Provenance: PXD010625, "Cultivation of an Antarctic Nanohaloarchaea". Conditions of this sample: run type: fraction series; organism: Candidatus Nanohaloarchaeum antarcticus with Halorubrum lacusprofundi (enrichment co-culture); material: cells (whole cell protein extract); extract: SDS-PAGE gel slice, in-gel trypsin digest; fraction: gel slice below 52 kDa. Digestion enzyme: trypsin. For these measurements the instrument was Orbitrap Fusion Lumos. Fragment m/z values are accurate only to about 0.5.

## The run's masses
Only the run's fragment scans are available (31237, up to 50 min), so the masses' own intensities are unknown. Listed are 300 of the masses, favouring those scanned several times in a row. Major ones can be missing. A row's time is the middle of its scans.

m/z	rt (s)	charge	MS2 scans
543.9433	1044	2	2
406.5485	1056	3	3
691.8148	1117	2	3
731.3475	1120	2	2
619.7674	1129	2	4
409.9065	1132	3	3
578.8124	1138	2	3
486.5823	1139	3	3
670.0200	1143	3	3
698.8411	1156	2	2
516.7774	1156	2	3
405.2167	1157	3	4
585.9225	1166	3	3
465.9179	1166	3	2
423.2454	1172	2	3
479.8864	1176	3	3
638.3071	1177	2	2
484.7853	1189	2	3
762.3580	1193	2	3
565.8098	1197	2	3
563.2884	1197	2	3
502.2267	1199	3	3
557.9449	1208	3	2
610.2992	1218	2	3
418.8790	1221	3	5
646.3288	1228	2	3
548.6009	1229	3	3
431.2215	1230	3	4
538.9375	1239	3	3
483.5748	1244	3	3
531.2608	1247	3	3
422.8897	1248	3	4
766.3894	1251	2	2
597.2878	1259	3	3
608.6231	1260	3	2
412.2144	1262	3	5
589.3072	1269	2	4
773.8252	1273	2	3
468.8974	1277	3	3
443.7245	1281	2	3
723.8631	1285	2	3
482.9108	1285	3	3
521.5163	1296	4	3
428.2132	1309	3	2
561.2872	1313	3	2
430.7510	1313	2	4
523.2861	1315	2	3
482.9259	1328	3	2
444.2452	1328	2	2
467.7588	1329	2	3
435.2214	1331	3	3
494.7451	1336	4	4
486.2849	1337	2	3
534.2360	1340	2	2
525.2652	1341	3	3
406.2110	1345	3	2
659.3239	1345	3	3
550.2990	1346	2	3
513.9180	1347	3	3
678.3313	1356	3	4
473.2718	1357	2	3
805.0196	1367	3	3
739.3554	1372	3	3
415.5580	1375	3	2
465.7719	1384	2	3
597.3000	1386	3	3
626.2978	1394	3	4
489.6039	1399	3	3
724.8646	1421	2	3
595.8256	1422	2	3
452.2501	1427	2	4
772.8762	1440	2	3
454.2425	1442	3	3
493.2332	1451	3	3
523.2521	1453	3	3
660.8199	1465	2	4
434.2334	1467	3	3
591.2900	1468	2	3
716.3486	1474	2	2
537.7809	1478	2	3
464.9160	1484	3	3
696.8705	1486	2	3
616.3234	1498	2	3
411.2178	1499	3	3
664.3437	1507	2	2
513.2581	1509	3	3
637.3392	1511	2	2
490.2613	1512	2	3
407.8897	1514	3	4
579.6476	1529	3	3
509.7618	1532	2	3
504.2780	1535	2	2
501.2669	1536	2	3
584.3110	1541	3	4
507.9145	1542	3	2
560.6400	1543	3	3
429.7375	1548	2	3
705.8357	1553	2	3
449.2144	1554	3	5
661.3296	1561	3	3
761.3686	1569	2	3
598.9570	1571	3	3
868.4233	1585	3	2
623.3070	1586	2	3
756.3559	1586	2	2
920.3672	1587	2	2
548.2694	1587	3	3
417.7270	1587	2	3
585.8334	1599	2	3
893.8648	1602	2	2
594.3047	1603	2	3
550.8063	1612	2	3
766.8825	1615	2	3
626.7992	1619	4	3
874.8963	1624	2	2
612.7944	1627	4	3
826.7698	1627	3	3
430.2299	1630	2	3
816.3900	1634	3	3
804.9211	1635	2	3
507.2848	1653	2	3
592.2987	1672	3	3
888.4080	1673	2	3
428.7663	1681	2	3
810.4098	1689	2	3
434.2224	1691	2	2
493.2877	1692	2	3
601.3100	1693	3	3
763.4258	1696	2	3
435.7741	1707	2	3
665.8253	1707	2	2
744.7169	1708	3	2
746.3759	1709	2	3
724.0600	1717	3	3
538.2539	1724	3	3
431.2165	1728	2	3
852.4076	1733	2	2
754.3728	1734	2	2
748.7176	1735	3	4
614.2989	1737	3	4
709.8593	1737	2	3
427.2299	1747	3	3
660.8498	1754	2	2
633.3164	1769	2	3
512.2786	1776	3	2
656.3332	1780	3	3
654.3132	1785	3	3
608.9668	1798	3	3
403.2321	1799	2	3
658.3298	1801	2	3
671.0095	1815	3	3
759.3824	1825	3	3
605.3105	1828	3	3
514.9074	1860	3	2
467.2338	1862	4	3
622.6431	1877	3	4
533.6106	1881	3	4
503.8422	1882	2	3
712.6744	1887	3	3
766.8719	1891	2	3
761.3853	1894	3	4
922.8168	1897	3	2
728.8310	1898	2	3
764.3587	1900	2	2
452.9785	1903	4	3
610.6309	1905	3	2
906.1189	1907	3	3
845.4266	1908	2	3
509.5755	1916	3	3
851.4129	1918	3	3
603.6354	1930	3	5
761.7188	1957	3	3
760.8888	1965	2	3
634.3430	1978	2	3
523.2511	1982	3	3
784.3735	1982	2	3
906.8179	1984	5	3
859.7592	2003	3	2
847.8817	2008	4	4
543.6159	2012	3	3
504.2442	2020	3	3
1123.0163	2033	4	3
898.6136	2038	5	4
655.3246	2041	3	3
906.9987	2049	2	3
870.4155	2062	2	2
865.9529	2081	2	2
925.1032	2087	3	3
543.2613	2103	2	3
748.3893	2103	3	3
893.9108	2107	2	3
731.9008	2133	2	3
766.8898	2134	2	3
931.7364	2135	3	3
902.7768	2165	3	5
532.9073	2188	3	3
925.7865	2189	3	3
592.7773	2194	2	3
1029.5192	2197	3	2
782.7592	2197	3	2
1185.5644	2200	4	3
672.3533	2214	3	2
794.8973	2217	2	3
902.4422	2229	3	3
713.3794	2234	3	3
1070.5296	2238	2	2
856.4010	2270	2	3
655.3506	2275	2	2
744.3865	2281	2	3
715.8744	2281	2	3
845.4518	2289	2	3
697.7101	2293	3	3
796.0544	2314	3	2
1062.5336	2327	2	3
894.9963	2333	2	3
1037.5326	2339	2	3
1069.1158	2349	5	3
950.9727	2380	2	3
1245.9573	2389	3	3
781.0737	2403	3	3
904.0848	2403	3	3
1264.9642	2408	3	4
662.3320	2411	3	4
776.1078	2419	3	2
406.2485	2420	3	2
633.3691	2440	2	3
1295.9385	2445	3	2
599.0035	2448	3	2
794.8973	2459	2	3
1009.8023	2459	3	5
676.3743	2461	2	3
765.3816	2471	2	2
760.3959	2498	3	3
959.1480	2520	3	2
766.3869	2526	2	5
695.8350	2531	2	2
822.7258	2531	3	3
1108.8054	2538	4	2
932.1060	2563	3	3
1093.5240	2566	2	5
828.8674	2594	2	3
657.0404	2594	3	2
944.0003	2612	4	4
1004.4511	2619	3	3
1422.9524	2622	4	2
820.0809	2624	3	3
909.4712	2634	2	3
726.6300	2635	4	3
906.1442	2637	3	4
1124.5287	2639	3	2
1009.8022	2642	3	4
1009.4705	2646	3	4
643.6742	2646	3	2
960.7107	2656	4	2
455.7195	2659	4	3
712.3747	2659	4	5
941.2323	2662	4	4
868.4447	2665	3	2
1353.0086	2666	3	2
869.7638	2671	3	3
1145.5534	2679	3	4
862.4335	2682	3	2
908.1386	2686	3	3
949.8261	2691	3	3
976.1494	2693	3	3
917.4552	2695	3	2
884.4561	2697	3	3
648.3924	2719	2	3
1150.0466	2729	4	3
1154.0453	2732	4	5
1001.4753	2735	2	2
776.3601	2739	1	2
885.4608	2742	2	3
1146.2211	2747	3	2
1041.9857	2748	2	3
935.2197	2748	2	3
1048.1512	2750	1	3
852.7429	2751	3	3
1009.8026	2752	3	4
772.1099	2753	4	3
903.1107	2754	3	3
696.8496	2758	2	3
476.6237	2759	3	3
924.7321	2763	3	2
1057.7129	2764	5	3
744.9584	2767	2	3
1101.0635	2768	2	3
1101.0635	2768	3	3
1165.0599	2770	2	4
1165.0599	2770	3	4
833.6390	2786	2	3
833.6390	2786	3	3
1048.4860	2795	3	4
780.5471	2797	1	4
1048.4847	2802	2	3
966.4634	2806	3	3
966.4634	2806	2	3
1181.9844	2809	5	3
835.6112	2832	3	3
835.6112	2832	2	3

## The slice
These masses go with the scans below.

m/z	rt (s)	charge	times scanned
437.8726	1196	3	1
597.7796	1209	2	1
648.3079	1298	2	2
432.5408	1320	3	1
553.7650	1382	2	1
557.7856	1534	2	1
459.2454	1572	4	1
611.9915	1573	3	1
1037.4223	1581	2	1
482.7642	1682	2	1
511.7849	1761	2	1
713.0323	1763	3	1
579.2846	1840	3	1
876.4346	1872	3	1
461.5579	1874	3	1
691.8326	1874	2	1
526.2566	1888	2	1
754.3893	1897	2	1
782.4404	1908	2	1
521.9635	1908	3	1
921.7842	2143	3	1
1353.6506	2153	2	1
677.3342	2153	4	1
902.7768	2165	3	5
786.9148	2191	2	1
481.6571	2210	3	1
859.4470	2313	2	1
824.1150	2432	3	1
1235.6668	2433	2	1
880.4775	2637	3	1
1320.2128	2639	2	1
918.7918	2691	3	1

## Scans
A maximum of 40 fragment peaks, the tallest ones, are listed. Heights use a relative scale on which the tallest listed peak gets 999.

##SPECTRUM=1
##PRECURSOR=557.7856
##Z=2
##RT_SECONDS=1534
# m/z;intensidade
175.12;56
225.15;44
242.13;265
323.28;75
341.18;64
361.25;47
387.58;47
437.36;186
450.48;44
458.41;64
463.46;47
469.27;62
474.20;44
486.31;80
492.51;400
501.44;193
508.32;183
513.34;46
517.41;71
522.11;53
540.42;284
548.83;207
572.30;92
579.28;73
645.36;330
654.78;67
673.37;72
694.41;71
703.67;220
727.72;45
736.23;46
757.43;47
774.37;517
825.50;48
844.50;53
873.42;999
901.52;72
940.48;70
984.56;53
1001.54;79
Peak labels:
175.12	y1+ +R
361.25	y3+ +AD
508.32	y4+ +F
645.36	y5+ +H
774.37	y6+ +E
873.42	y7+ +V
437.36	y7++
1001.54	y8+ +Q
501.44	y8++
242.13	b2+ +LQ
341.18	b3+ +V
825.50	b7+
940.48	b8+ +D
757.43	y6-NH3+
984.56	y8-NH3+
492.51	y8-H2O++
225.15	b2-NH3+
548.83	precursor-H2O++
Top candidate: LQVEHFADR
Assignment confidence: 99%
Alternatives: n/a

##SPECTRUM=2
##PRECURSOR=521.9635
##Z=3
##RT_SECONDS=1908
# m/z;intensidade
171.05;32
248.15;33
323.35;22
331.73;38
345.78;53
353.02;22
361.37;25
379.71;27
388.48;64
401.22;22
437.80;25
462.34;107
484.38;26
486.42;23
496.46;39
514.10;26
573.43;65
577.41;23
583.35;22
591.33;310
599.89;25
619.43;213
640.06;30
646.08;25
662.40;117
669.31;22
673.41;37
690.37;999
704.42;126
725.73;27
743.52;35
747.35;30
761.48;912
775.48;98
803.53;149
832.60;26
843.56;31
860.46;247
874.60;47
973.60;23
Peak labels:
248.15	y2+ +TK
361.37	y3+ +L
462.34	y4+ +T
591.33	y5+ +E
704.42	y6+ +I
761.48	y7+ +G
874.60	y8+ +I
437.80	y8++
619.43	b5+
690.37	b6+ +A
345.78	b6++
803.53	b7+ +I
860.46	b8+ +G
973.60	b9+ +I
573.43	y5-H2O+
673.41	b6-NH3+
662.40	a6+
775.48	a7+
Top candidate: LRYGEAIGIETLTK
Assignment confidence: 99%
Alternatives: n/a

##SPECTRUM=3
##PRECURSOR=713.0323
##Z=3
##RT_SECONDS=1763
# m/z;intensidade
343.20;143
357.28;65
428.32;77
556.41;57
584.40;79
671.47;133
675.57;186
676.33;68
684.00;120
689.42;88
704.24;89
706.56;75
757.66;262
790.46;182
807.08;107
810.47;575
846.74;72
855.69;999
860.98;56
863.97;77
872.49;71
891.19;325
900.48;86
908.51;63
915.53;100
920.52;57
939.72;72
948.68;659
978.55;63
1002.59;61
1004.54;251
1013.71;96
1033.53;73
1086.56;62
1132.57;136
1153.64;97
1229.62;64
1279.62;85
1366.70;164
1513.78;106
Peak labels:
584.40	y6+
810.47	y8+ +PE
1004.54	y10+ +GH
1132.57	y11+ +Q
1279.62	y12+ +F
1366.70	y13+ +S
684.00	y13++
1513.78	y14+ +F
757.66	y14++
807.08	y15++ +V
855.69	y16++ +P
891.19	y17++ +A
948.68	y18++ +D
357.28	b3+ +LKD
428.32	b4+ +A
939.72	y18-H2O++
675.57	y19+++ or y13-NH3++
704.24	b13-H2O++ or b13-NH3++
Top candidate: LKDAPVFSFQGHPEASPGPR
Assignment confidence: 99%
Alternatives: n/a

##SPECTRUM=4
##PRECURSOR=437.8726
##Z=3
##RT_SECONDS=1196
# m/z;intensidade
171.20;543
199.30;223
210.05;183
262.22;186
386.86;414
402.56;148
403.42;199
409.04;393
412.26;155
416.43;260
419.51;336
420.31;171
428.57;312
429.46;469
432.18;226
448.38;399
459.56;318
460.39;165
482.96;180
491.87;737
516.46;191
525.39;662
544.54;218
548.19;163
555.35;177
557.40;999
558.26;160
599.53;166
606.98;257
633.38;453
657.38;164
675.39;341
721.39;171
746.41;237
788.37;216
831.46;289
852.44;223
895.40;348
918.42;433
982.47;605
Peak labels:
262.22	y2+ +DK
419.51	y7++
895.40	y8+ +G
448.38	y8++
982.47	y9+ +S
491.87	y9++
557.40	y10++ +M
606.98	y11++ +V
199.30	b2+ +VV
482.96	y9-H2O++
171.20	a2+
432.18	precursor-H2O+++
Top candidate: VVMSGGTM[Oxidation]RDDK
Assignment confidence: 99%
Alternatives: n/a

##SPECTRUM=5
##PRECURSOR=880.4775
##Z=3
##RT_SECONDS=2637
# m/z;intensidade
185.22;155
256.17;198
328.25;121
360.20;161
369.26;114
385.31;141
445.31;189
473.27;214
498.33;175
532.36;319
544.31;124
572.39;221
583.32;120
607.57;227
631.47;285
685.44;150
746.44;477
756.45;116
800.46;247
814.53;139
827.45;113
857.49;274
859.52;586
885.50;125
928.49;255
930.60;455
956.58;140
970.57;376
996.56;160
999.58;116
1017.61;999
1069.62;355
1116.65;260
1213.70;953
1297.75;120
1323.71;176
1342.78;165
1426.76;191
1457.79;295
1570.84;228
Peak labels:
445.31	y4+
532.36	y5+ +S
631.47	y6+ +V
746.44	y7+ +D
859.52	y8+ +L
930.60	y9+ +A
1017.61	y10+ +S
1116.65	y11+ +V
1213.70	y12+ +P
607.57	y12++
1342.78	y13+ +E
1457.79	y14+ +D
1570.84	y15+ +L
185.22	b2+ +AL
256.17	b3+ +A
369.26	b4+ +L
498.33	b5+ +E
857.49	b8+ +PDF
970.57	b9+ +L
1069.62	b10+ +V
1297.75	b12+ +LD
1426.76	b13+ +E
328.25	y3-H2O+
999.58	y10-H2O+
956.58	y18-H2O++
Top candidate: ALALEPDFLVLDEPVSALDVSVQAK
Assignment confidence: 99%
Alternatives: n/a

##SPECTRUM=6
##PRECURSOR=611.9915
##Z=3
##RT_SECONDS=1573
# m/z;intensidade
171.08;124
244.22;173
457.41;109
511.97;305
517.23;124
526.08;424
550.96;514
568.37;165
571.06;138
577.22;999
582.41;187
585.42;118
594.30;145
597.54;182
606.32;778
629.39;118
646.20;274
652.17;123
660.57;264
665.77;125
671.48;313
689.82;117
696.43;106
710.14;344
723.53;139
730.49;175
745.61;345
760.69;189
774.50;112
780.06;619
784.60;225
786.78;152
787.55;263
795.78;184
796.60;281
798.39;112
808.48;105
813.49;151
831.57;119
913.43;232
Peak labels:
244.22	y2+ +PK
671.48	y7+
784.60	y8+ +L
798.39	b6+
913.43	b7+ +D
457.41	b7++
526.08	b8++ +H
582.41	b9++ +L
660.57	b11++ +GV
710.14	b12++ +V
745.61	b13++ +A
606.32	precursor-H2O+++
Top candidate: LDRFHEDHLGVVATPK
Assignment confidence: 99%
Alternatives: n/a

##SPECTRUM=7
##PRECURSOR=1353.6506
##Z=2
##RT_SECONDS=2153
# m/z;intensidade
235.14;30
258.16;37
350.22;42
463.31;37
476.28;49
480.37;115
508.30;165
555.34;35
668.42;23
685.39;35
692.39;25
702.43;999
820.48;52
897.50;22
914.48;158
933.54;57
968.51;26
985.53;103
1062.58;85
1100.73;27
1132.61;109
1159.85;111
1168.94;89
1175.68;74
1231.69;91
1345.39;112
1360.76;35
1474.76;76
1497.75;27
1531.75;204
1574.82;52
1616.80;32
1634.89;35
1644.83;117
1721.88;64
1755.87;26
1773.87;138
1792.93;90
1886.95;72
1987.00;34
Peak labels:
476.28	y4+
702.43	y6+ +PE
914.48	y8+ +PD
985.53	y9+ +A
1132.61	y10+ +F
1231.69	y11+ +V
1360.76	y12+ +E
1474.76	y13+ +N
1531.75	y14+ +G
1644.83	y15+ +I
1773.87	y16+ +E
1886.95	y17+ +I
1168.94	y21++
258.16	b2+ +WA
508.30	b4+ +IH
692.39	b6+ +PS
820.48	b7+ +Q
933.54	b8+ +I
1062.58	b9+ +E
1175.68	b10+ +I
1574.82	b14+
1721.88	b15+ +F
1792.93	b16+ +A
685.39	y6-NH3+
897.50	y8-NH3+
968.51	y9-NH3+
1755.87	y16-H2O+
1159.85	y21-H2O++
1987.00	b18-H2O+
480.37	a4+
Top candidate: WAIHPSQIEIGNEVFAPDPETAER
Assignment confidence: 90%
Alternatives: n/a

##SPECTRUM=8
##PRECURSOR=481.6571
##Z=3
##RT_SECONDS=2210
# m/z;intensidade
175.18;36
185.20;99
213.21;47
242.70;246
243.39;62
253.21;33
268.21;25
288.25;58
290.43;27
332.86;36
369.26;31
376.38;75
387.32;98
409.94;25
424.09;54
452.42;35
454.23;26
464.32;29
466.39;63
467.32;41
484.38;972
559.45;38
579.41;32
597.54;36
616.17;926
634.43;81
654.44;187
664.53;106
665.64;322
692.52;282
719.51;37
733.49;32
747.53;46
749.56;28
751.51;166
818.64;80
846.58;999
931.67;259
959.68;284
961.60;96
Peak labels:
175.18	y1+ +R
288.25	y2+ +I
387.32	y3+ +V
484.38	y4+ +P
242.70	y4++
597.54	y5+ +L
654.44	y6+ +G
751.51	y7+ +P
376.38	y7++
961.60	y9+ +PL
616.17	y11++ +VR[Methyl]
665.64	y12++ +V
213.21	b2+ +LV
692.52	b6+
846.58	b8+ +PG
959.68	b9+ +L
369.26	y3-H2O+
466.39	y4-H2O+
464.32	b4-H2O+
185.20	a2+
664.53	a6+
931.67	a9+
Top candidate: LVVR[Methyl]PLPGLPVIR
Assignment confidence: 80%
Alternatives: n/a

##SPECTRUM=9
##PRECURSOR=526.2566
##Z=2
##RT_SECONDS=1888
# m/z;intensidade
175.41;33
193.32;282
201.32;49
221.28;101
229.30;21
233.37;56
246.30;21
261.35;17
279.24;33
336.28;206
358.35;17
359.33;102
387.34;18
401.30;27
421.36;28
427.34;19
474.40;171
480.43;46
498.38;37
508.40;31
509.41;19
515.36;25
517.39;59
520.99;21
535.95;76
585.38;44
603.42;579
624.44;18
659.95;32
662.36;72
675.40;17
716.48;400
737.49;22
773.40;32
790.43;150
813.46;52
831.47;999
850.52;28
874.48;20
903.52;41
Peak labels:
246.30	y2+ +AR
359.33	y3+ +L
474.40	y4+ +D
603.42	y5+ +E
716.48	y6+ +I
831.47	y7+ +D
221.28	b2+ +GY
336.28	b3+ +D
585.38	y5-H2O+
813.46	y7-H2O+
675.40	b6-H2O+
193.32	a2+
421.36	a4+
517.39	precursor-H2O++
Top candidate: GYDIEDLAR
Assignment confidence: 99%
Alternatives: n/a

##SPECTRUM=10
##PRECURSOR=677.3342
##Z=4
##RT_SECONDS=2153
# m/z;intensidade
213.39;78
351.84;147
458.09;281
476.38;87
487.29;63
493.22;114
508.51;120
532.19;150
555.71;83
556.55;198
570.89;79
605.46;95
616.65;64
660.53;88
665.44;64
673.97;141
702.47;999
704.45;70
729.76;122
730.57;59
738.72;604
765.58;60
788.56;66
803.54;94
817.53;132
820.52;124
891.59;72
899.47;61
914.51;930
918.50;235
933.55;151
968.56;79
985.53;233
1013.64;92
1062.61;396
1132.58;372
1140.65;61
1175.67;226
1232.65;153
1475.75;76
Same neutral mass as scan 7, in a different charge state and at about the same time. The peaks in common include that scan's b8+, b9+, b10+, y4+, y6+, y8+, y9+ and y10+.
Peak labels:
476.38	y4+
702.47	y6+ +PE
351.84	y6++
817.53	y7+ +D
914.51	y8+ +P
458.09	y8++
985.53	y9+ +A
493.22	y9++
1132.58	y10+ +F
616.65	y11++ +V
508.51	b4+
820.52	b7+ +PSQ
933.55	b8+ +I
1062.61	b9+ +E
532.19	b9++
1175.67	b10+ +I
1232.65	b11+ +G
673.97	b12++ +N
1475.75	b13+ +E
738.72	b13++
968.56	y9-NH3+
803.54	b7-NH3+
605.46	b5+ or y5+
Top candidate: WAIHPSQIEIGNEVFAPDPETAER
Assignment confidence: 99%
Alternatives: n/a

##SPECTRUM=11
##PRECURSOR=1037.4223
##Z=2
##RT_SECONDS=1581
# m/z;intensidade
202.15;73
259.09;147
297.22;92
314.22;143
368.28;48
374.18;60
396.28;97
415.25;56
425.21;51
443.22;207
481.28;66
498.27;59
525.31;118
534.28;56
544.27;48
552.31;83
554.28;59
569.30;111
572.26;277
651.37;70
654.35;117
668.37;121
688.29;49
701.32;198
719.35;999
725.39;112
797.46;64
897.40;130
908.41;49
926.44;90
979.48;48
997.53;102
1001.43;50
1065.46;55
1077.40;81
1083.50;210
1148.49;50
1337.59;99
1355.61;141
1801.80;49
Peak labels:
719.35	y6+
1077.40	y10+
1148.49	y11+ +A
1801.80	y18+
202.15	b2+ +SN
498.27	b6+
569.30	b7+ +A
668.37	b8+ +V
797.46	b9+ +E
926.44	b10+ +E
997.53	b11+ +A
1355.61	b15+
259.09	y2-H2O+
701.32	y6-H2O+
481.28	b6-NH3+
552.31	b7-NH3+
651.37	b8-NH3+
908.41	b10-H2O+
979.48	b11-H2O+
1337.59	b15-H2O+
Top candidate: SNAPGAAVEEAGDGEPTDEEE
Assignment confidence: 90%
Alternatives: n/a

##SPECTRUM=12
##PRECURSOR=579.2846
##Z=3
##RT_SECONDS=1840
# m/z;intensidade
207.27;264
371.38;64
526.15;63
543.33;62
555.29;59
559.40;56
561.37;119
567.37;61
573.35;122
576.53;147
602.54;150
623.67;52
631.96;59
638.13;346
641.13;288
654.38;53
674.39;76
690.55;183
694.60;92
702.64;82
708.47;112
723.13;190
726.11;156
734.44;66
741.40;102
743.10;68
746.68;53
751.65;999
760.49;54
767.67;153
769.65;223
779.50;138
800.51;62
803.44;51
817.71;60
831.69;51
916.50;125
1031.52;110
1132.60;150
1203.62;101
Peak labels:
708.47	y6+
779.50	y7+ +A
916.50	y8+ +H
1031.52	y9+ +D
1132.60	y10+ +T
1203.62	y11+ +A
602.54	y11++
638.13	y12++ +A
694.60	y13++ +L
723.13	y14++ +G
751.65	y15++ +G
631.96	b13++
207.27	a2+
573.35	precursor-H2O+++
Top candidate: SFGGLAATDHASFAVER
Assignment confidence: 98%
Alternatives: n/a

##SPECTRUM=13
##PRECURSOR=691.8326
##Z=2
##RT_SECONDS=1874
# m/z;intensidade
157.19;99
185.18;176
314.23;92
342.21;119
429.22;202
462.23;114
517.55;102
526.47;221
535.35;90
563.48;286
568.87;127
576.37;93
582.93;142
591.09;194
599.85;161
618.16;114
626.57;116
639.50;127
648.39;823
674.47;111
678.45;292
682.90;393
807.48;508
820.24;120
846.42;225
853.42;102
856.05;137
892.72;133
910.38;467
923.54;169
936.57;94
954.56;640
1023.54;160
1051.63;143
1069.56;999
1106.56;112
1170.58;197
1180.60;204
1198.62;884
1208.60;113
Peak labels:
563.48	y4+
678.45	y5+ +D
807.48	y6+ +E
954.56	y7+ +F
1069.56	y8+ +D
535.35	y8++
1198.62	y9+ +E
599.85	y9++
648.39	y10++ +P
185.18	b2+ +SP
314.23	b3+ +E
429.22	b4+ +D
576.37	b5+ +F
820.24	b7+ +ED
1208.60	b10+ +FKI
936.57	y7-H2O+
1051.63	y8-H2O+
526.47	y8-H2O++
639.50	y10-H2O++
157.19	a2+ or y1-H2O+
1180.60	y9-H2O+ or a10+
682.90	precursor-H2O++
Top candidate: SPEDFEDFKIR
Assignment confidence: 99%
Alternatives: n/a

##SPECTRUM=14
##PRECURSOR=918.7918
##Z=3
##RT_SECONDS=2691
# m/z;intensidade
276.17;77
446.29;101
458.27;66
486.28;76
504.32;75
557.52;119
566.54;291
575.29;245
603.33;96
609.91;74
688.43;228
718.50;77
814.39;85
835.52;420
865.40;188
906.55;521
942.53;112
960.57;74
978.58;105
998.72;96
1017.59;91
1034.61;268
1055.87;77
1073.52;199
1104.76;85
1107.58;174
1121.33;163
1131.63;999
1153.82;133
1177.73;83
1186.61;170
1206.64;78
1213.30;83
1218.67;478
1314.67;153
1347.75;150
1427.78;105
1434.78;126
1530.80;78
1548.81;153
Peak labels:
446.29	y4+
575.29	y5+ +E
688.43	y6+ +I
835.52	y7+ +F
906.55	y8+ +A
1034.61	y9+ +Q
1131.63	y10+ +P
566.54	y10++
1218.67	y11+ +S
609.91	y11++
1347.75	y12+ +E
1434.78	y13+ +S
1548.81	y14+ +N
276.17	b3+ +FAG
504.32	b5+ +ID
603.33	b6+ +V
865.40	b8+ +FD
978.58	b9+ +I
1107.58	b10+ +E
1206.64	b11+ +V
1017.59	y9-NH3+
1530.80	y14-H2O+
486.28	b5-H2O+
Top candidate: FAGIDVFDIEVNSESPQAFIETVAR
Assignment confidence: 99%
Alternatives: n/a

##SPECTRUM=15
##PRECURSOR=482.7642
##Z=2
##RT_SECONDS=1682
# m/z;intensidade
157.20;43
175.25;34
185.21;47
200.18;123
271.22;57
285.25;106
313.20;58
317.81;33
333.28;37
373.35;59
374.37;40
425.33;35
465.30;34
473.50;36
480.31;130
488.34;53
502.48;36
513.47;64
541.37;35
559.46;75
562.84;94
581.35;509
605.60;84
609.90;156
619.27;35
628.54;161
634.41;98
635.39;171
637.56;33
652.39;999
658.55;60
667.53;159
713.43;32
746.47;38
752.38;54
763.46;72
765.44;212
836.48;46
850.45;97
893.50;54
Peak labels:
175.25	y1+ +R
333.28	y3+ +TG
480.31	y4+ +F
581.35	y5+ +T
652.39	y6+ +A
765.44	y7+ +I
836.48	y8+ +A
893.50	y9+ +G
200.18	b3+ +AGA
313.20	b4+ +I
157.20	y1-H2O+
634.41	y6-H2O+
635.39	y6-NH3+
285.25	a4+
Top candidate: AGAIATFTGR
Assignment confidence: 99%
Alternatives: n/a

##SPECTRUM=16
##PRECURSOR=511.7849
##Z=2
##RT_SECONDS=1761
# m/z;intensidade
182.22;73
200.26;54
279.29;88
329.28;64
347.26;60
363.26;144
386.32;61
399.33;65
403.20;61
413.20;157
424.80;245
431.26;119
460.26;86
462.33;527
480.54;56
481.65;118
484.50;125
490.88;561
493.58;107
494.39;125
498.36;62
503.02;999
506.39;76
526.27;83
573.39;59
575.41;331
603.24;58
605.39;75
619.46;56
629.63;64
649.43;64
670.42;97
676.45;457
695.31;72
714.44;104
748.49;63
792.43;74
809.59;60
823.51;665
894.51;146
Peak labels:
363.26	y3+ +TSR
462.33	y4+ +V
575.41	y5+ +I
676.45	y6+ +T
823.51	y7+ +F
894.51	y8+ +A
200.26	b2+ +QA
347.26	b3+ +F
279.29	y5-H2O++
182.22	b2-H2O+
329.28	b3-H2O+
431.26	b4-NH3+
503.02	precursor-H2O++
Top candidate: QAFTIVTSR
Assignment confidence: 99%
Alternatives: n/a

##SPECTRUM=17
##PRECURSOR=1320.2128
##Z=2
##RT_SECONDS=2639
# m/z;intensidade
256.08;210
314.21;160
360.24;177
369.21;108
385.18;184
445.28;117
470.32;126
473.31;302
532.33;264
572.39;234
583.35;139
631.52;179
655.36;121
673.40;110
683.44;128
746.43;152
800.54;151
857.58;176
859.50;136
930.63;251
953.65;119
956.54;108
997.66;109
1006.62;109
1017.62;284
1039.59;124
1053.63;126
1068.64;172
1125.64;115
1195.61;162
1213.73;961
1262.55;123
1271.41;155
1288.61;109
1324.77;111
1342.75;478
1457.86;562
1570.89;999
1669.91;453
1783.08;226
Same neutral mass as scan 5, at another charge and at about the same time. Shared peaks include that scan's y7+, y8+, y9+, y10+, y12+, y13+, y14+ and y15+.
Peak labels:
445.28	y4+
532.33	y5+ +S
631.52	y6+ +V
746.43	y7+ +D
859.50	y8+ +L
930.63	y9+ +A
1017.62	y10+ +S
1213.73	y12+ +PV
1342.75	y13+ +E
1457.86	y14+ +D
1570.89	y15+ +L
1669.91	y16+ +V
1783.08	y17+ +L
256.08	b3+ +ALA
369.21	b4+ +L
857.58	b8+
1324.77	y13-H2O+
956.54	y18-H2O++
470.32	a5+
Top candidate: ALALEPDFLVLDEPVSALDVSVQAK
Assignment confidence: 99%
Alternatives: n/a

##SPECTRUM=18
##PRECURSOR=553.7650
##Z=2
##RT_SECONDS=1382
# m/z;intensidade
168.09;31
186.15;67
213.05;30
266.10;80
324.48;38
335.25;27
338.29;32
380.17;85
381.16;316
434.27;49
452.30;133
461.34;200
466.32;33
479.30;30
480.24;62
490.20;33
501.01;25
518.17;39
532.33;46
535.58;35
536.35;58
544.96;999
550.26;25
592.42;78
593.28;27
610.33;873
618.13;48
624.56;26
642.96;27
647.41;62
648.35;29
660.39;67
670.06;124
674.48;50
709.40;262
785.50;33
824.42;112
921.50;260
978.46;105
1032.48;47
Peak labels:
338.29	y2+ +YR
466.32	y3+ +Q
610.33	y5+ +GS
709.40	y6+ +V
824.42	y7+ +D
921.50	y8+ +P
461.34	y8++
978.46	y9+ +G
186.15	b2+ +QG
592.42	y5-H2O+
452.30	y8-H2O++
168.09	b2-H2O+
266.10	b3-NH3+
380.17	b4-H2O+
381.16	b4-NH3+
479.30	b5-H2O+
480.24	b5-NH3+
544.96	precursor-H2O++
Top candidate: QGPDVGSQYR
Assignment confidence: 99%
Alternatives: n/a

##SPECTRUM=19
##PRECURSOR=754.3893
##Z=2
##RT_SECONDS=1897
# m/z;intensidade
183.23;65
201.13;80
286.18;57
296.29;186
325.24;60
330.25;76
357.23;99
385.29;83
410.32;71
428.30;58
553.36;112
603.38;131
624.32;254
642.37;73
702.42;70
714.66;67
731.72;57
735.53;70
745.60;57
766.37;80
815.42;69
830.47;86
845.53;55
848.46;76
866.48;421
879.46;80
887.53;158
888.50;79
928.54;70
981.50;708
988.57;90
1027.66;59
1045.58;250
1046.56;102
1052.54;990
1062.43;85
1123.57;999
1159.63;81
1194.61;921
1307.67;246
Peak labels:
553.36	y4+
624.32	y5+ +A
866.48	y7+ +IE
981.50	y8+ +D
1052.54	y9+ +A
1123.57	y10+ +A
1194.61	y11+ +A
1307.67	y12+ +I
201.13	b2+ +VT
385.29	b4+ +IA
642.37	b7+ +AAD
848.46	y7-H2O+
183.23	b2-H2O+
296.29	b3-H2O+
286.18	a3+
357.23	a4+
428.30	a5+
745.60	precursor-H2O++
Top candidate: VTIAAADIEAYNTR
Assignment confidence: 99%
Alternatives: n/a

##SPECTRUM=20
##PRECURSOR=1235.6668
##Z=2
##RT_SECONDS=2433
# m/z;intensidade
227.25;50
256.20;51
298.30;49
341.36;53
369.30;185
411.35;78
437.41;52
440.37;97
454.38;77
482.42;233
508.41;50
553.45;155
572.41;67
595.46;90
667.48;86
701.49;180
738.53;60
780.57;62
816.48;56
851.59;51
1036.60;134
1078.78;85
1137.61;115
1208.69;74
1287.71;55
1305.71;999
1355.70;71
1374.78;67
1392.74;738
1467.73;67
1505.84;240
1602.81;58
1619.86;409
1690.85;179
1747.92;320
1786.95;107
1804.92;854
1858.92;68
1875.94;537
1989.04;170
Peak labels:
572.41	y6+
701.49	y7+ +E
816.48	y8+ +D
1036.60	y10+ +GY
1137.61	y11+ +T
1208.69	y12+ +A
1305.71	y13+ +P
1392.74	y14+ +S
1505.84	y15+ +L
1619.86	y16+ +N
1690.85	y17+ +A
1747.92	y18+ +G
1804.92	y19+ +G
1875.94	y20+ +A
1989.04	y21+ +L
227.25	b2+ +LL
411.35	b4+ +IA
482.42	b5+ +A
595.46	b6+ +L
780.57	b9+ +AGG
851.59	b10+ +A
1078.78	b12+ +NL
341.36	y3-H2O+
1287.71	y13-H2O+
1374.78	y14-H2O+
1602.81	y16-NH3+
1786.95	y19-H2O+
1858.92	y20-NH3+
454.38	a5+
Top candidate: LLIAALAGGANLSPATGYDEAAAALR
Assignment confidence: 99%
Alternatives: n/a

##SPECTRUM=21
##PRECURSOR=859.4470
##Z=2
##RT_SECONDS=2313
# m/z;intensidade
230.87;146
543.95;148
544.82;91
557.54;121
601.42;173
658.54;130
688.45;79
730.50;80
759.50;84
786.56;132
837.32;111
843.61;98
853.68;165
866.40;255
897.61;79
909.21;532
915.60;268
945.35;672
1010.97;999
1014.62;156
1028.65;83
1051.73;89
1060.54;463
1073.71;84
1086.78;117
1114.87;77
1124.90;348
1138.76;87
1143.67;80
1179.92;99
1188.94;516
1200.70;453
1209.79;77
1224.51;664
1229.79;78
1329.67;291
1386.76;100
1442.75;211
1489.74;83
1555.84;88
Peak labels: -
Top candidate: unassigned

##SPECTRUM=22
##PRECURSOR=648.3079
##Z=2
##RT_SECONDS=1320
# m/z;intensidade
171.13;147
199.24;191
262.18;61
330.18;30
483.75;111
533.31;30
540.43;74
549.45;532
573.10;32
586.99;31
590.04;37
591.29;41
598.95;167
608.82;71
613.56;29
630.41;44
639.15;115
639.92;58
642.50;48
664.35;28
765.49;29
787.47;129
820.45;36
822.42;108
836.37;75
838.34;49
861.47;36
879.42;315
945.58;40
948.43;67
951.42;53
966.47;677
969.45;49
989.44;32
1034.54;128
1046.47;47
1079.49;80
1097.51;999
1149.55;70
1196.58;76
Relative to scan 4, this peptide measures about 15.99 Da lighter. Shared peaks include that scan's b2+ and y2+. Moved by the same mass, divided by the ion's charge: scan 4's y8+ to 879.42, y9+ to 966.47, y9++ to 483.75, y10++ to 549.45, y11++ to 598.95.
Peak labels:
262.18	y2+ +DK
533.31	y4+ +RD
664.35	y5+ +M
765.49	y6+ +T
822.42	y7+ +G
879.42	y8+ +G
966.47	y9+ +S
483.75	y9++
1097.51	y10+ +M
549.45	y10++
1196.58	y11+ +V
598.95	y11++
199.24	b2+ +VV
330.18	b3+ +M
1034.54	b10+
1149.55	b11+ +D
861.47	y8-H2O+
948.43	y9-H2O+
1079.49	y10-H2O+
171.13	a2+
639.15	precursor-H2O++
Top candidate: VVMSGGTMRDDK
Assignment confidence: 99%
Alternatives: n/a

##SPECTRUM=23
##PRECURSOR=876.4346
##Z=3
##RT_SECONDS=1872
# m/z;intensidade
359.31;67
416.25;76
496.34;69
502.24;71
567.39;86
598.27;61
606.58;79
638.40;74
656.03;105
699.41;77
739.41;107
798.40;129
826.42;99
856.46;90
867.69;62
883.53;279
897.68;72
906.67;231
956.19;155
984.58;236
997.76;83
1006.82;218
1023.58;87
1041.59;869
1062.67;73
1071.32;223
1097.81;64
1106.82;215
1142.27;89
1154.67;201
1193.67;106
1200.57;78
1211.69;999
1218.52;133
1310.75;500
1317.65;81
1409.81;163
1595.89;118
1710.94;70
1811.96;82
Peak labels:
359.31	y3+ +AIR
496.34	y4+ +H
567.39	y5+ +A
638.40	y6+ +A
739.41	y7+ +T
826.42	y8+ +S
883.53	y9+ +G
984.58	y10+ +T
1041.59	y11+ +G
1154.67	y12+ +L
1211.69	y13+ +G
606.58	y13++
1310.75	y14+ +V
656.03	y14++
1409.81	y15+ +V
1595.89	y17+ +GE
1710.94	y18+ +D
1811.96	y19+ +T
906.67	y19++
956.19	y20++ +V
1006.82	y21++ +T
1071.32	y22++ +E
1106.82	y23++ +A
1142.27	y24++ +A
416.25	b5+
1218.52	b13+
1317.65	b14+ +V
1023.58	y11-H2O+
1193.67	y13-H2O+
897.68	y19-H2O++
997.76	y21-H2O++
1097.81	y23-H2O++
598.27	b7-H2O+
699.41	b8-H2O+
1200.57	b13-H2O+
798.40	b9-H2O+ or y17++
Top candidate: AGESAAETVTDGEVVGLGTGSTAAHAIR
Assignment confidence: 99%
Alternatives: n/a

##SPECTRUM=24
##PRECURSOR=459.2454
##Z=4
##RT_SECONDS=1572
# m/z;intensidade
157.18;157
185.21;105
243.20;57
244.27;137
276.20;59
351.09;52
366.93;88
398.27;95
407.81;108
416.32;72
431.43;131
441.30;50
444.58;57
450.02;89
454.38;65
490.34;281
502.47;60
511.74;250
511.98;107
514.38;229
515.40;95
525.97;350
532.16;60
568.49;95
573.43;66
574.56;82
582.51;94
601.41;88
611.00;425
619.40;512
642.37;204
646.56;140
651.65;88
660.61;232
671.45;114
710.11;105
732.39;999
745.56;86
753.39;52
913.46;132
The same neutral mass as scan 6, in a different charge state and at about the same time. The peaks in common include that scan's b7+, b8++, b9++, b11++, b12++, b13++, y2+ and y7+.
Peak labels:
244.27	y2+ +PK
416.32	y4+ +AT
671.45	y7+ +GVV
532.16	b4+
913.46	b7+ +HED
525.97	b8++ +H
351.09	b8+++
582.51	b9++ +L
611.00	b10++ +G
407.81	b10+++
660.61	b11++ +V
710.11	b12++ +V
745.56	b13++ +A
398.27	y4-H2O+
514.38	b4-H2O+
573.43	b9-H2O++
574.56	y15+++ or y11-H2O++
Top candidate: LDRFHEDHLGVVATPK
Assignment confidence: 99%
Alternatives: n/a

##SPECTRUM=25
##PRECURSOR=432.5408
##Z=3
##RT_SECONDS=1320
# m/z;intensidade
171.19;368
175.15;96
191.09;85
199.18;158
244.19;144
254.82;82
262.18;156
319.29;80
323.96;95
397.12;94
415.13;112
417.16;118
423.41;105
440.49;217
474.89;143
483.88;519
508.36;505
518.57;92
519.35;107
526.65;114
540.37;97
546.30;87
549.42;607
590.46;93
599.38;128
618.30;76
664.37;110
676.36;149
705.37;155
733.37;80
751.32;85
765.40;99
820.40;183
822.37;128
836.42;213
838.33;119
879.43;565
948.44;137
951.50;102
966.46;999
The same neutral mass as scan 22, in a different charge state and at about the same time. Recurring here: scan 22's y2+, y5+, y6+, y7+, y8+, y9+, y9++ and y10++.
Peak labels:
262.18	y2+ +DK
664.37	y5+ +MRD
765.40	y6+ +T
822.37	y7+ +G
879.43	y8+ +G
440.49	y8++
966.46	y9+ +S
483.88	y9++
549.42	y10++ +M
199.18	b2+ +VV
417.16	b4+ +MS
244.19	y2-H2O+
948.44	y9-H2O+
474.89	y9-H2O++
540.37	y10-H2O++
171.19	a2+
Top candidate: VVMSGGTMRDDK
Assignment confidence: 99%
Alternatives: n/a

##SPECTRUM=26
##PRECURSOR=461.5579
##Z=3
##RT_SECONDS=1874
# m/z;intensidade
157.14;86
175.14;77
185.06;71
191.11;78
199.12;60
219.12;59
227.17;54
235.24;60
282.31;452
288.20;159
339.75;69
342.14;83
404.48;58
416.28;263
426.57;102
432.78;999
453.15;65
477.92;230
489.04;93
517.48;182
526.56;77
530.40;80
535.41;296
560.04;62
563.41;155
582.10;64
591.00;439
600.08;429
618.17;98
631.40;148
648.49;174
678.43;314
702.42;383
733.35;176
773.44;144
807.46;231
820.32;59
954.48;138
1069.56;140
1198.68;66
Same neutral mass as scan 13, in a different charge state and at about the same time. The peaks in common include scan 13's y5+, y6+, y7+, y8+, y8++, y9+, y9++ and y10++.
Peak labels:
175.14	y1+ +R
288.20	y2+ +I
416.28	y3+ +K
563.41	y4+ +F
282.31	y4++
678.43	y5+ +D
339.75	y5++
227.17	y5+++
807.46	y6+ +E
404.48	y6++
954.48	y7+ +F
477.92	y7++
1069.56	y8+ +D
535.41	y8++
1198.68	y9+ +E
600.08	y9++
648.49	y10++ +P
432.78	y10+++
185.06	b2+ +SP
820.32	b7+
591.00	y9-H2O++
157.14	a2+ or y1-H2O+
Top candidate: SPEDFEDFKIR
Assignment confidence: 99%
Alternatives: n/a

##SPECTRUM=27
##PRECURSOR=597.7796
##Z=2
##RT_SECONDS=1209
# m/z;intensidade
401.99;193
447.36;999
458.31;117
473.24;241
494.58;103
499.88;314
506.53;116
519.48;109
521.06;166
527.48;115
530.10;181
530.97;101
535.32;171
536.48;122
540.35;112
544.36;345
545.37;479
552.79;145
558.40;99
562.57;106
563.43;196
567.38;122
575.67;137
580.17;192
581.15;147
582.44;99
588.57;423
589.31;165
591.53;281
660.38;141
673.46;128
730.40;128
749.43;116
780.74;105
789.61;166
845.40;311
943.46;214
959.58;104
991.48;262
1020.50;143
Peak labels: -
Top candidate: no reliable match

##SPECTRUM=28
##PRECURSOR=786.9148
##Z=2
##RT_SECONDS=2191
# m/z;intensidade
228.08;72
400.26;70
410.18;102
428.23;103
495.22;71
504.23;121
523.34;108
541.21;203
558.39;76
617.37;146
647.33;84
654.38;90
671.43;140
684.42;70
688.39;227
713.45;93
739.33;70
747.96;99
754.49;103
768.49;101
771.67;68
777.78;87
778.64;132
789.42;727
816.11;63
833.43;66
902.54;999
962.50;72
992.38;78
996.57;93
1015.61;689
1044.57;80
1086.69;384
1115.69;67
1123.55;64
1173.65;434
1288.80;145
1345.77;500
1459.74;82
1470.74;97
Peak labels:
504.23	y4+
617.37	y5+ +L
688.39	y6+ +A
789.42	y7+ +T
902.54	y8+ +I
1015.61	y9+ +I
1086.69	y10+ +A
1173.65	y11+ +S
1288.80	y12+ +D
1345.77	y13+ +G
1459.74	y14+ +N
228.08	b2+ +LN
400.26	b4+ +GD
558.39	b6+ +SA
671.43	b7+ +I
541.21	b6-NH3+
654.38	b7-NH3+
777.78	precursor-H2O++
Top candidate: LNGDSAIITALEAER
Assignment confidence: 99%
Alternatives: n/a

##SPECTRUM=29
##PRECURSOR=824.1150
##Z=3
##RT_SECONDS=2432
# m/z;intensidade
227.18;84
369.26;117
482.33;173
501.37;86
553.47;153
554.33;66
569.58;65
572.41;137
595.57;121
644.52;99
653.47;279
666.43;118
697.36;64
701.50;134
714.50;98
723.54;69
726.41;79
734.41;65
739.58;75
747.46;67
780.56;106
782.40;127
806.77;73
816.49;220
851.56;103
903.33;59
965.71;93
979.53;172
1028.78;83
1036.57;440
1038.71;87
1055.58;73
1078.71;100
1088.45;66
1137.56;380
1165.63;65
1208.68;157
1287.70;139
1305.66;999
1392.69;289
Same neutral mass as scan 20, in a different charge state and at about the same time. Shared peaks include that scan's y6+, y7+, y8+, y10+, y11+, y12+, y13+ and y14+.
Peak labels:
501.37	y5+
572.41	y6+ +A
701.50	y7+ +E
816.49	y8+ +D
979.53	y9+ +Y
1036.57	y10+ +G
1137.56	y11+ +T
569.58	y11++
1208.68	y12+ +A
1305.66	y13+ +P
653.47	y13++
1392.69	y14+ +S
903.33	y19++
227.18	b2+ +LL
482.33	b5+ +IAA
595.57	b6+ +L
666.43	b7+ +A
723.54	b8+ +G
780.56	b9+ +G
851.56	b10+ +A
965.71	b11+ +N
1078.71	b12+ +L
1165.63	b13+ +S
1287.70	y13-H2O+
644.52	y13-H2O++
Top candidate: LLIAALAGGANLSPATGYDEAAAALR
Assignment confidence: 99%
Alternatives: n/a

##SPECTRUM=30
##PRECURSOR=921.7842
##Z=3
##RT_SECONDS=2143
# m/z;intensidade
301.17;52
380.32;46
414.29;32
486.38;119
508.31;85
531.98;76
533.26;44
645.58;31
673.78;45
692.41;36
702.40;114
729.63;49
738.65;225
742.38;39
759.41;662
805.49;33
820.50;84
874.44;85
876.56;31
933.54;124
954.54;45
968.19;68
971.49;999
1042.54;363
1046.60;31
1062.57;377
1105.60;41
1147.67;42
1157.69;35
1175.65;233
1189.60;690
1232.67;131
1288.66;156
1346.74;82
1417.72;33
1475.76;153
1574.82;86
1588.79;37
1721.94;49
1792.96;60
Compared with scan 10, the neutral mass is about 57.02 Da heavier. The peaks in common include that scan's b8+, b9+, b9++, b10+, b11+, b12++, b13+ and b13++. Shifted by that mass, divided by the ion's charge: scan 10's y4+ to 533.26, y6+ to 759.41, y6++ to 380.32, y7+ to 874.44, y8+ to 971.49.
Peak labels:
533.26	y4+
759.41	y6+ +PE
380.32	y6++
874.44	y7+ +D
971.49	y8+ +P
486.38	y8++
1042.54	y9+ +A
1189.60	y10+ +F
1288.66	y11+ +V
1417.72	y12+ +E
1588.79	y14+ +GN
508.31	b4+
692.41	b6+ +PS
820.50	b7+ +Q
933.54	b8+ +I
1062.57	b9+ +E
531.98	b9++
1175.65	b10+ +I
1232.67	b11+ +G
1346.74	b12+ +N
673.78	b12++
1475.76	b13+ +E
738.65	b13++
1574.82	b14+ +V
1721.94	b15+ +F
1792.96	b16+ +A
414.29	y3-H2O+
742.38	y6-NH3+
954.54	y8-NH3+
729.63	b13-H2O++
1147.67	a10+
Top candidate: WAIHPSQIEIGNEVFAPDPETAE[Carbamidomethyl]R
Assignment confidence: 65%
Alternatives: WAIHPSQIEIGNEVFAPDPE[Carbamidomethyl]TAER 5%

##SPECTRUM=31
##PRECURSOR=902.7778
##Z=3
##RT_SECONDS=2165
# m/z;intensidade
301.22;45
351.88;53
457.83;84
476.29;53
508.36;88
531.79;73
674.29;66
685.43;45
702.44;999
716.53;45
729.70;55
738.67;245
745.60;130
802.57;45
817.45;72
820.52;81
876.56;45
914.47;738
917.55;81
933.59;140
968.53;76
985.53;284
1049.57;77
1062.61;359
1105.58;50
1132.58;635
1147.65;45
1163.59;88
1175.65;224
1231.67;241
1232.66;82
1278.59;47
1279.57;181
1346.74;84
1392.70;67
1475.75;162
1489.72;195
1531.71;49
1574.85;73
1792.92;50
Same neutral mass as scan 10, at another charge and at about the same time. Recurring here: that scan's y4+, y6+, y6++, y7+, y8+, y8++, y9+ and y10+.
Peak labels:
476.29	y4+
702.44	y6+ +PE
351.88	y6++
817.45	y7+ +D
914.47	y8+ +P
457.83	y8++
985.53	y9+ +A
1132.58	y10+ +F
1231.67	y11+ +V
1531.71	y14+ +GNE
508.36	b4+
820.52	b7+ +PSQ
933.59	b8+ +I
1062.61	b9+ +E
531.79	b9++
1175.65	b10+ +I
1346.74	b12+ +GN
1475.75	b13+ +E
738.67	b13++
1574.85	b14+ +V
1792.92	b16+ +FA
685.43	y6-NH3+
968.53	y9-NH3+
802.57	b7-H2O+
1147.65	a10+
Top candidate: WAIHPSQIEIGNEVFAPDPETAER
Assignment confidence: 99%
Alternatives: n/a

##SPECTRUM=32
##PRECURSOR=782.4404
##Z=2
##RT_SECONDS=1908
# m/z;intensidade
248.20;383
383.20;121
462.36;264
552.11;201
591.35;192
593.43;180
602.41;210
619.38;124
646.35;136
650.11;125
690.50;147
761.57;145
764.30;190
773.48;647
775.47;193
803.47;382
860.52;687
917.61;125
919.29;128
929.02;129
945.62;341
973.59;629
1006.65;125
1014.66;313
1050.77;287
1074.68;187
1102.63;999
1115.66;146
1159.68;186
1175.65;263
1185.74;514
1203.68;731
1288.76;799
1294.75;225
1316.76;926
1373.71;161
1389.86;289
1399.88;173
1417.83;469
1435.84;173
The same neutral mass as scan 2, at another charge and at about the same time. The peaks in common include scan 2's b6+, b7+, b8+, b9+, y2+, y4+, y5+ and y7+.
Peak labels:
248.20	y2+ +TK
462.36	y4+ +TL
591.35	y5+ +E
761.57	y7+ +GI
945.62	y9+ +AI
1074.68	y10+ +E
1294.75	y12+ +YG
619.38	b5+
690.50	b6+ +A
803.47	b7+ +I
860.52	b8+ +G
973.59	b9+ +I
1102.63	b10+ +E
552.11	b10++
1203.68	b11+ +T
1316.76	b12+ +L
1417.83	b13+ +T
1185.74	b11-H2O+
1399.88	b13-H2O+
775.47	a7+
1175.65	a11+
1389.86	a13+
602.41	b5-NH3+ or b11++
773.48	precursor-H2O++
Top candidate: LRYGEAIGIETLTK
Assignment confidence: 99%
Alternatives: n/a

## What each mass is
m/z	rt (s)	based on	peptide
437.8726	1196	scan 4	VVMSGGTM[Oxidation]RDDK
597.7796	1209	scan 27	unassigned
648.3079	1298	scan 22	VVMSGGTMRDDK
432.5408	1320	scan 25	VVMSGGTMRDDK
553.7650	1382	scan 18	QGPDVGSQYR
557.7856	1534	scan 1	LQVEHFADR
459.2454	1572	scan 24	LDRFHEDHLGVVATPK
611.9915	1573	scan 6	LDRFHEDHLGVVATPK
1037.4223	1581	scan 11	SNAPGAAVEEAGDGEPTDEEE
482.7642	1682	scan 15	AGAIATFTGR
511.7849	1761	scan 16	QAFTIVTSR
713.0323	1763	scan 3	LKDAPVFSFQGHPEASPGPR
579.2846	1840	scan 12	SFGGLAATDHASFAVER
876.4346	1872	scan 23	AGESAAETVTDGEVVGLGTGSTAAHAIR
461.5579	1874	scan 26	SPEDFEDFKIR
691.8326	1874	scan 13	SPEDFEDFKIR
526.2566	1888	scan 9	GYDIEDLAR
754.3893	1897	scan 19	VTIAAADIEAYNTR
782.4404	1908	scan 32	LRYGEAIGIETLTK
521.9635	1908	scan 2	LRYGEAIGIETLTK
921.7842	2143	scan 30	WAIHPSQIEIGNEVFAPDPETAE[Carbamidomethyl]R (uncertain)
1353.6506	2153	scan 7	WAIHPSQIEIGNEVFAPDPETAER
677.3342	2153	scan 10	WAIHPSQIEIGNEVFAPDPETAER
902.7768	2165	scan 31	WAIHPSQIEIGNEVFAPDPETAER
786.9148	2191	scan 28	LNGDSAIITALEAER
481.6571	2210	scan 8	LVVR[Methyl]PLPGLPVIR (uncertain)
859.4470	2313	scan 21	unassigned
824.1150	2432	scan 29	LLIAALAGGANLSPATGYDEAAAALR
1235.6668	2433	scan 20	LLIAALAGGANLSPATGYDEAAAALR
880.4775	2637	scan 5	ALALEPDFLVLDEPVSALDVSVQAK
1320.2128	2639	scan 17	ALALEPDFLVLDEPVSALDVSVQAK
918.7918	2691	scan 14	FAGIDVFDIEVNSESPQAFIETVAR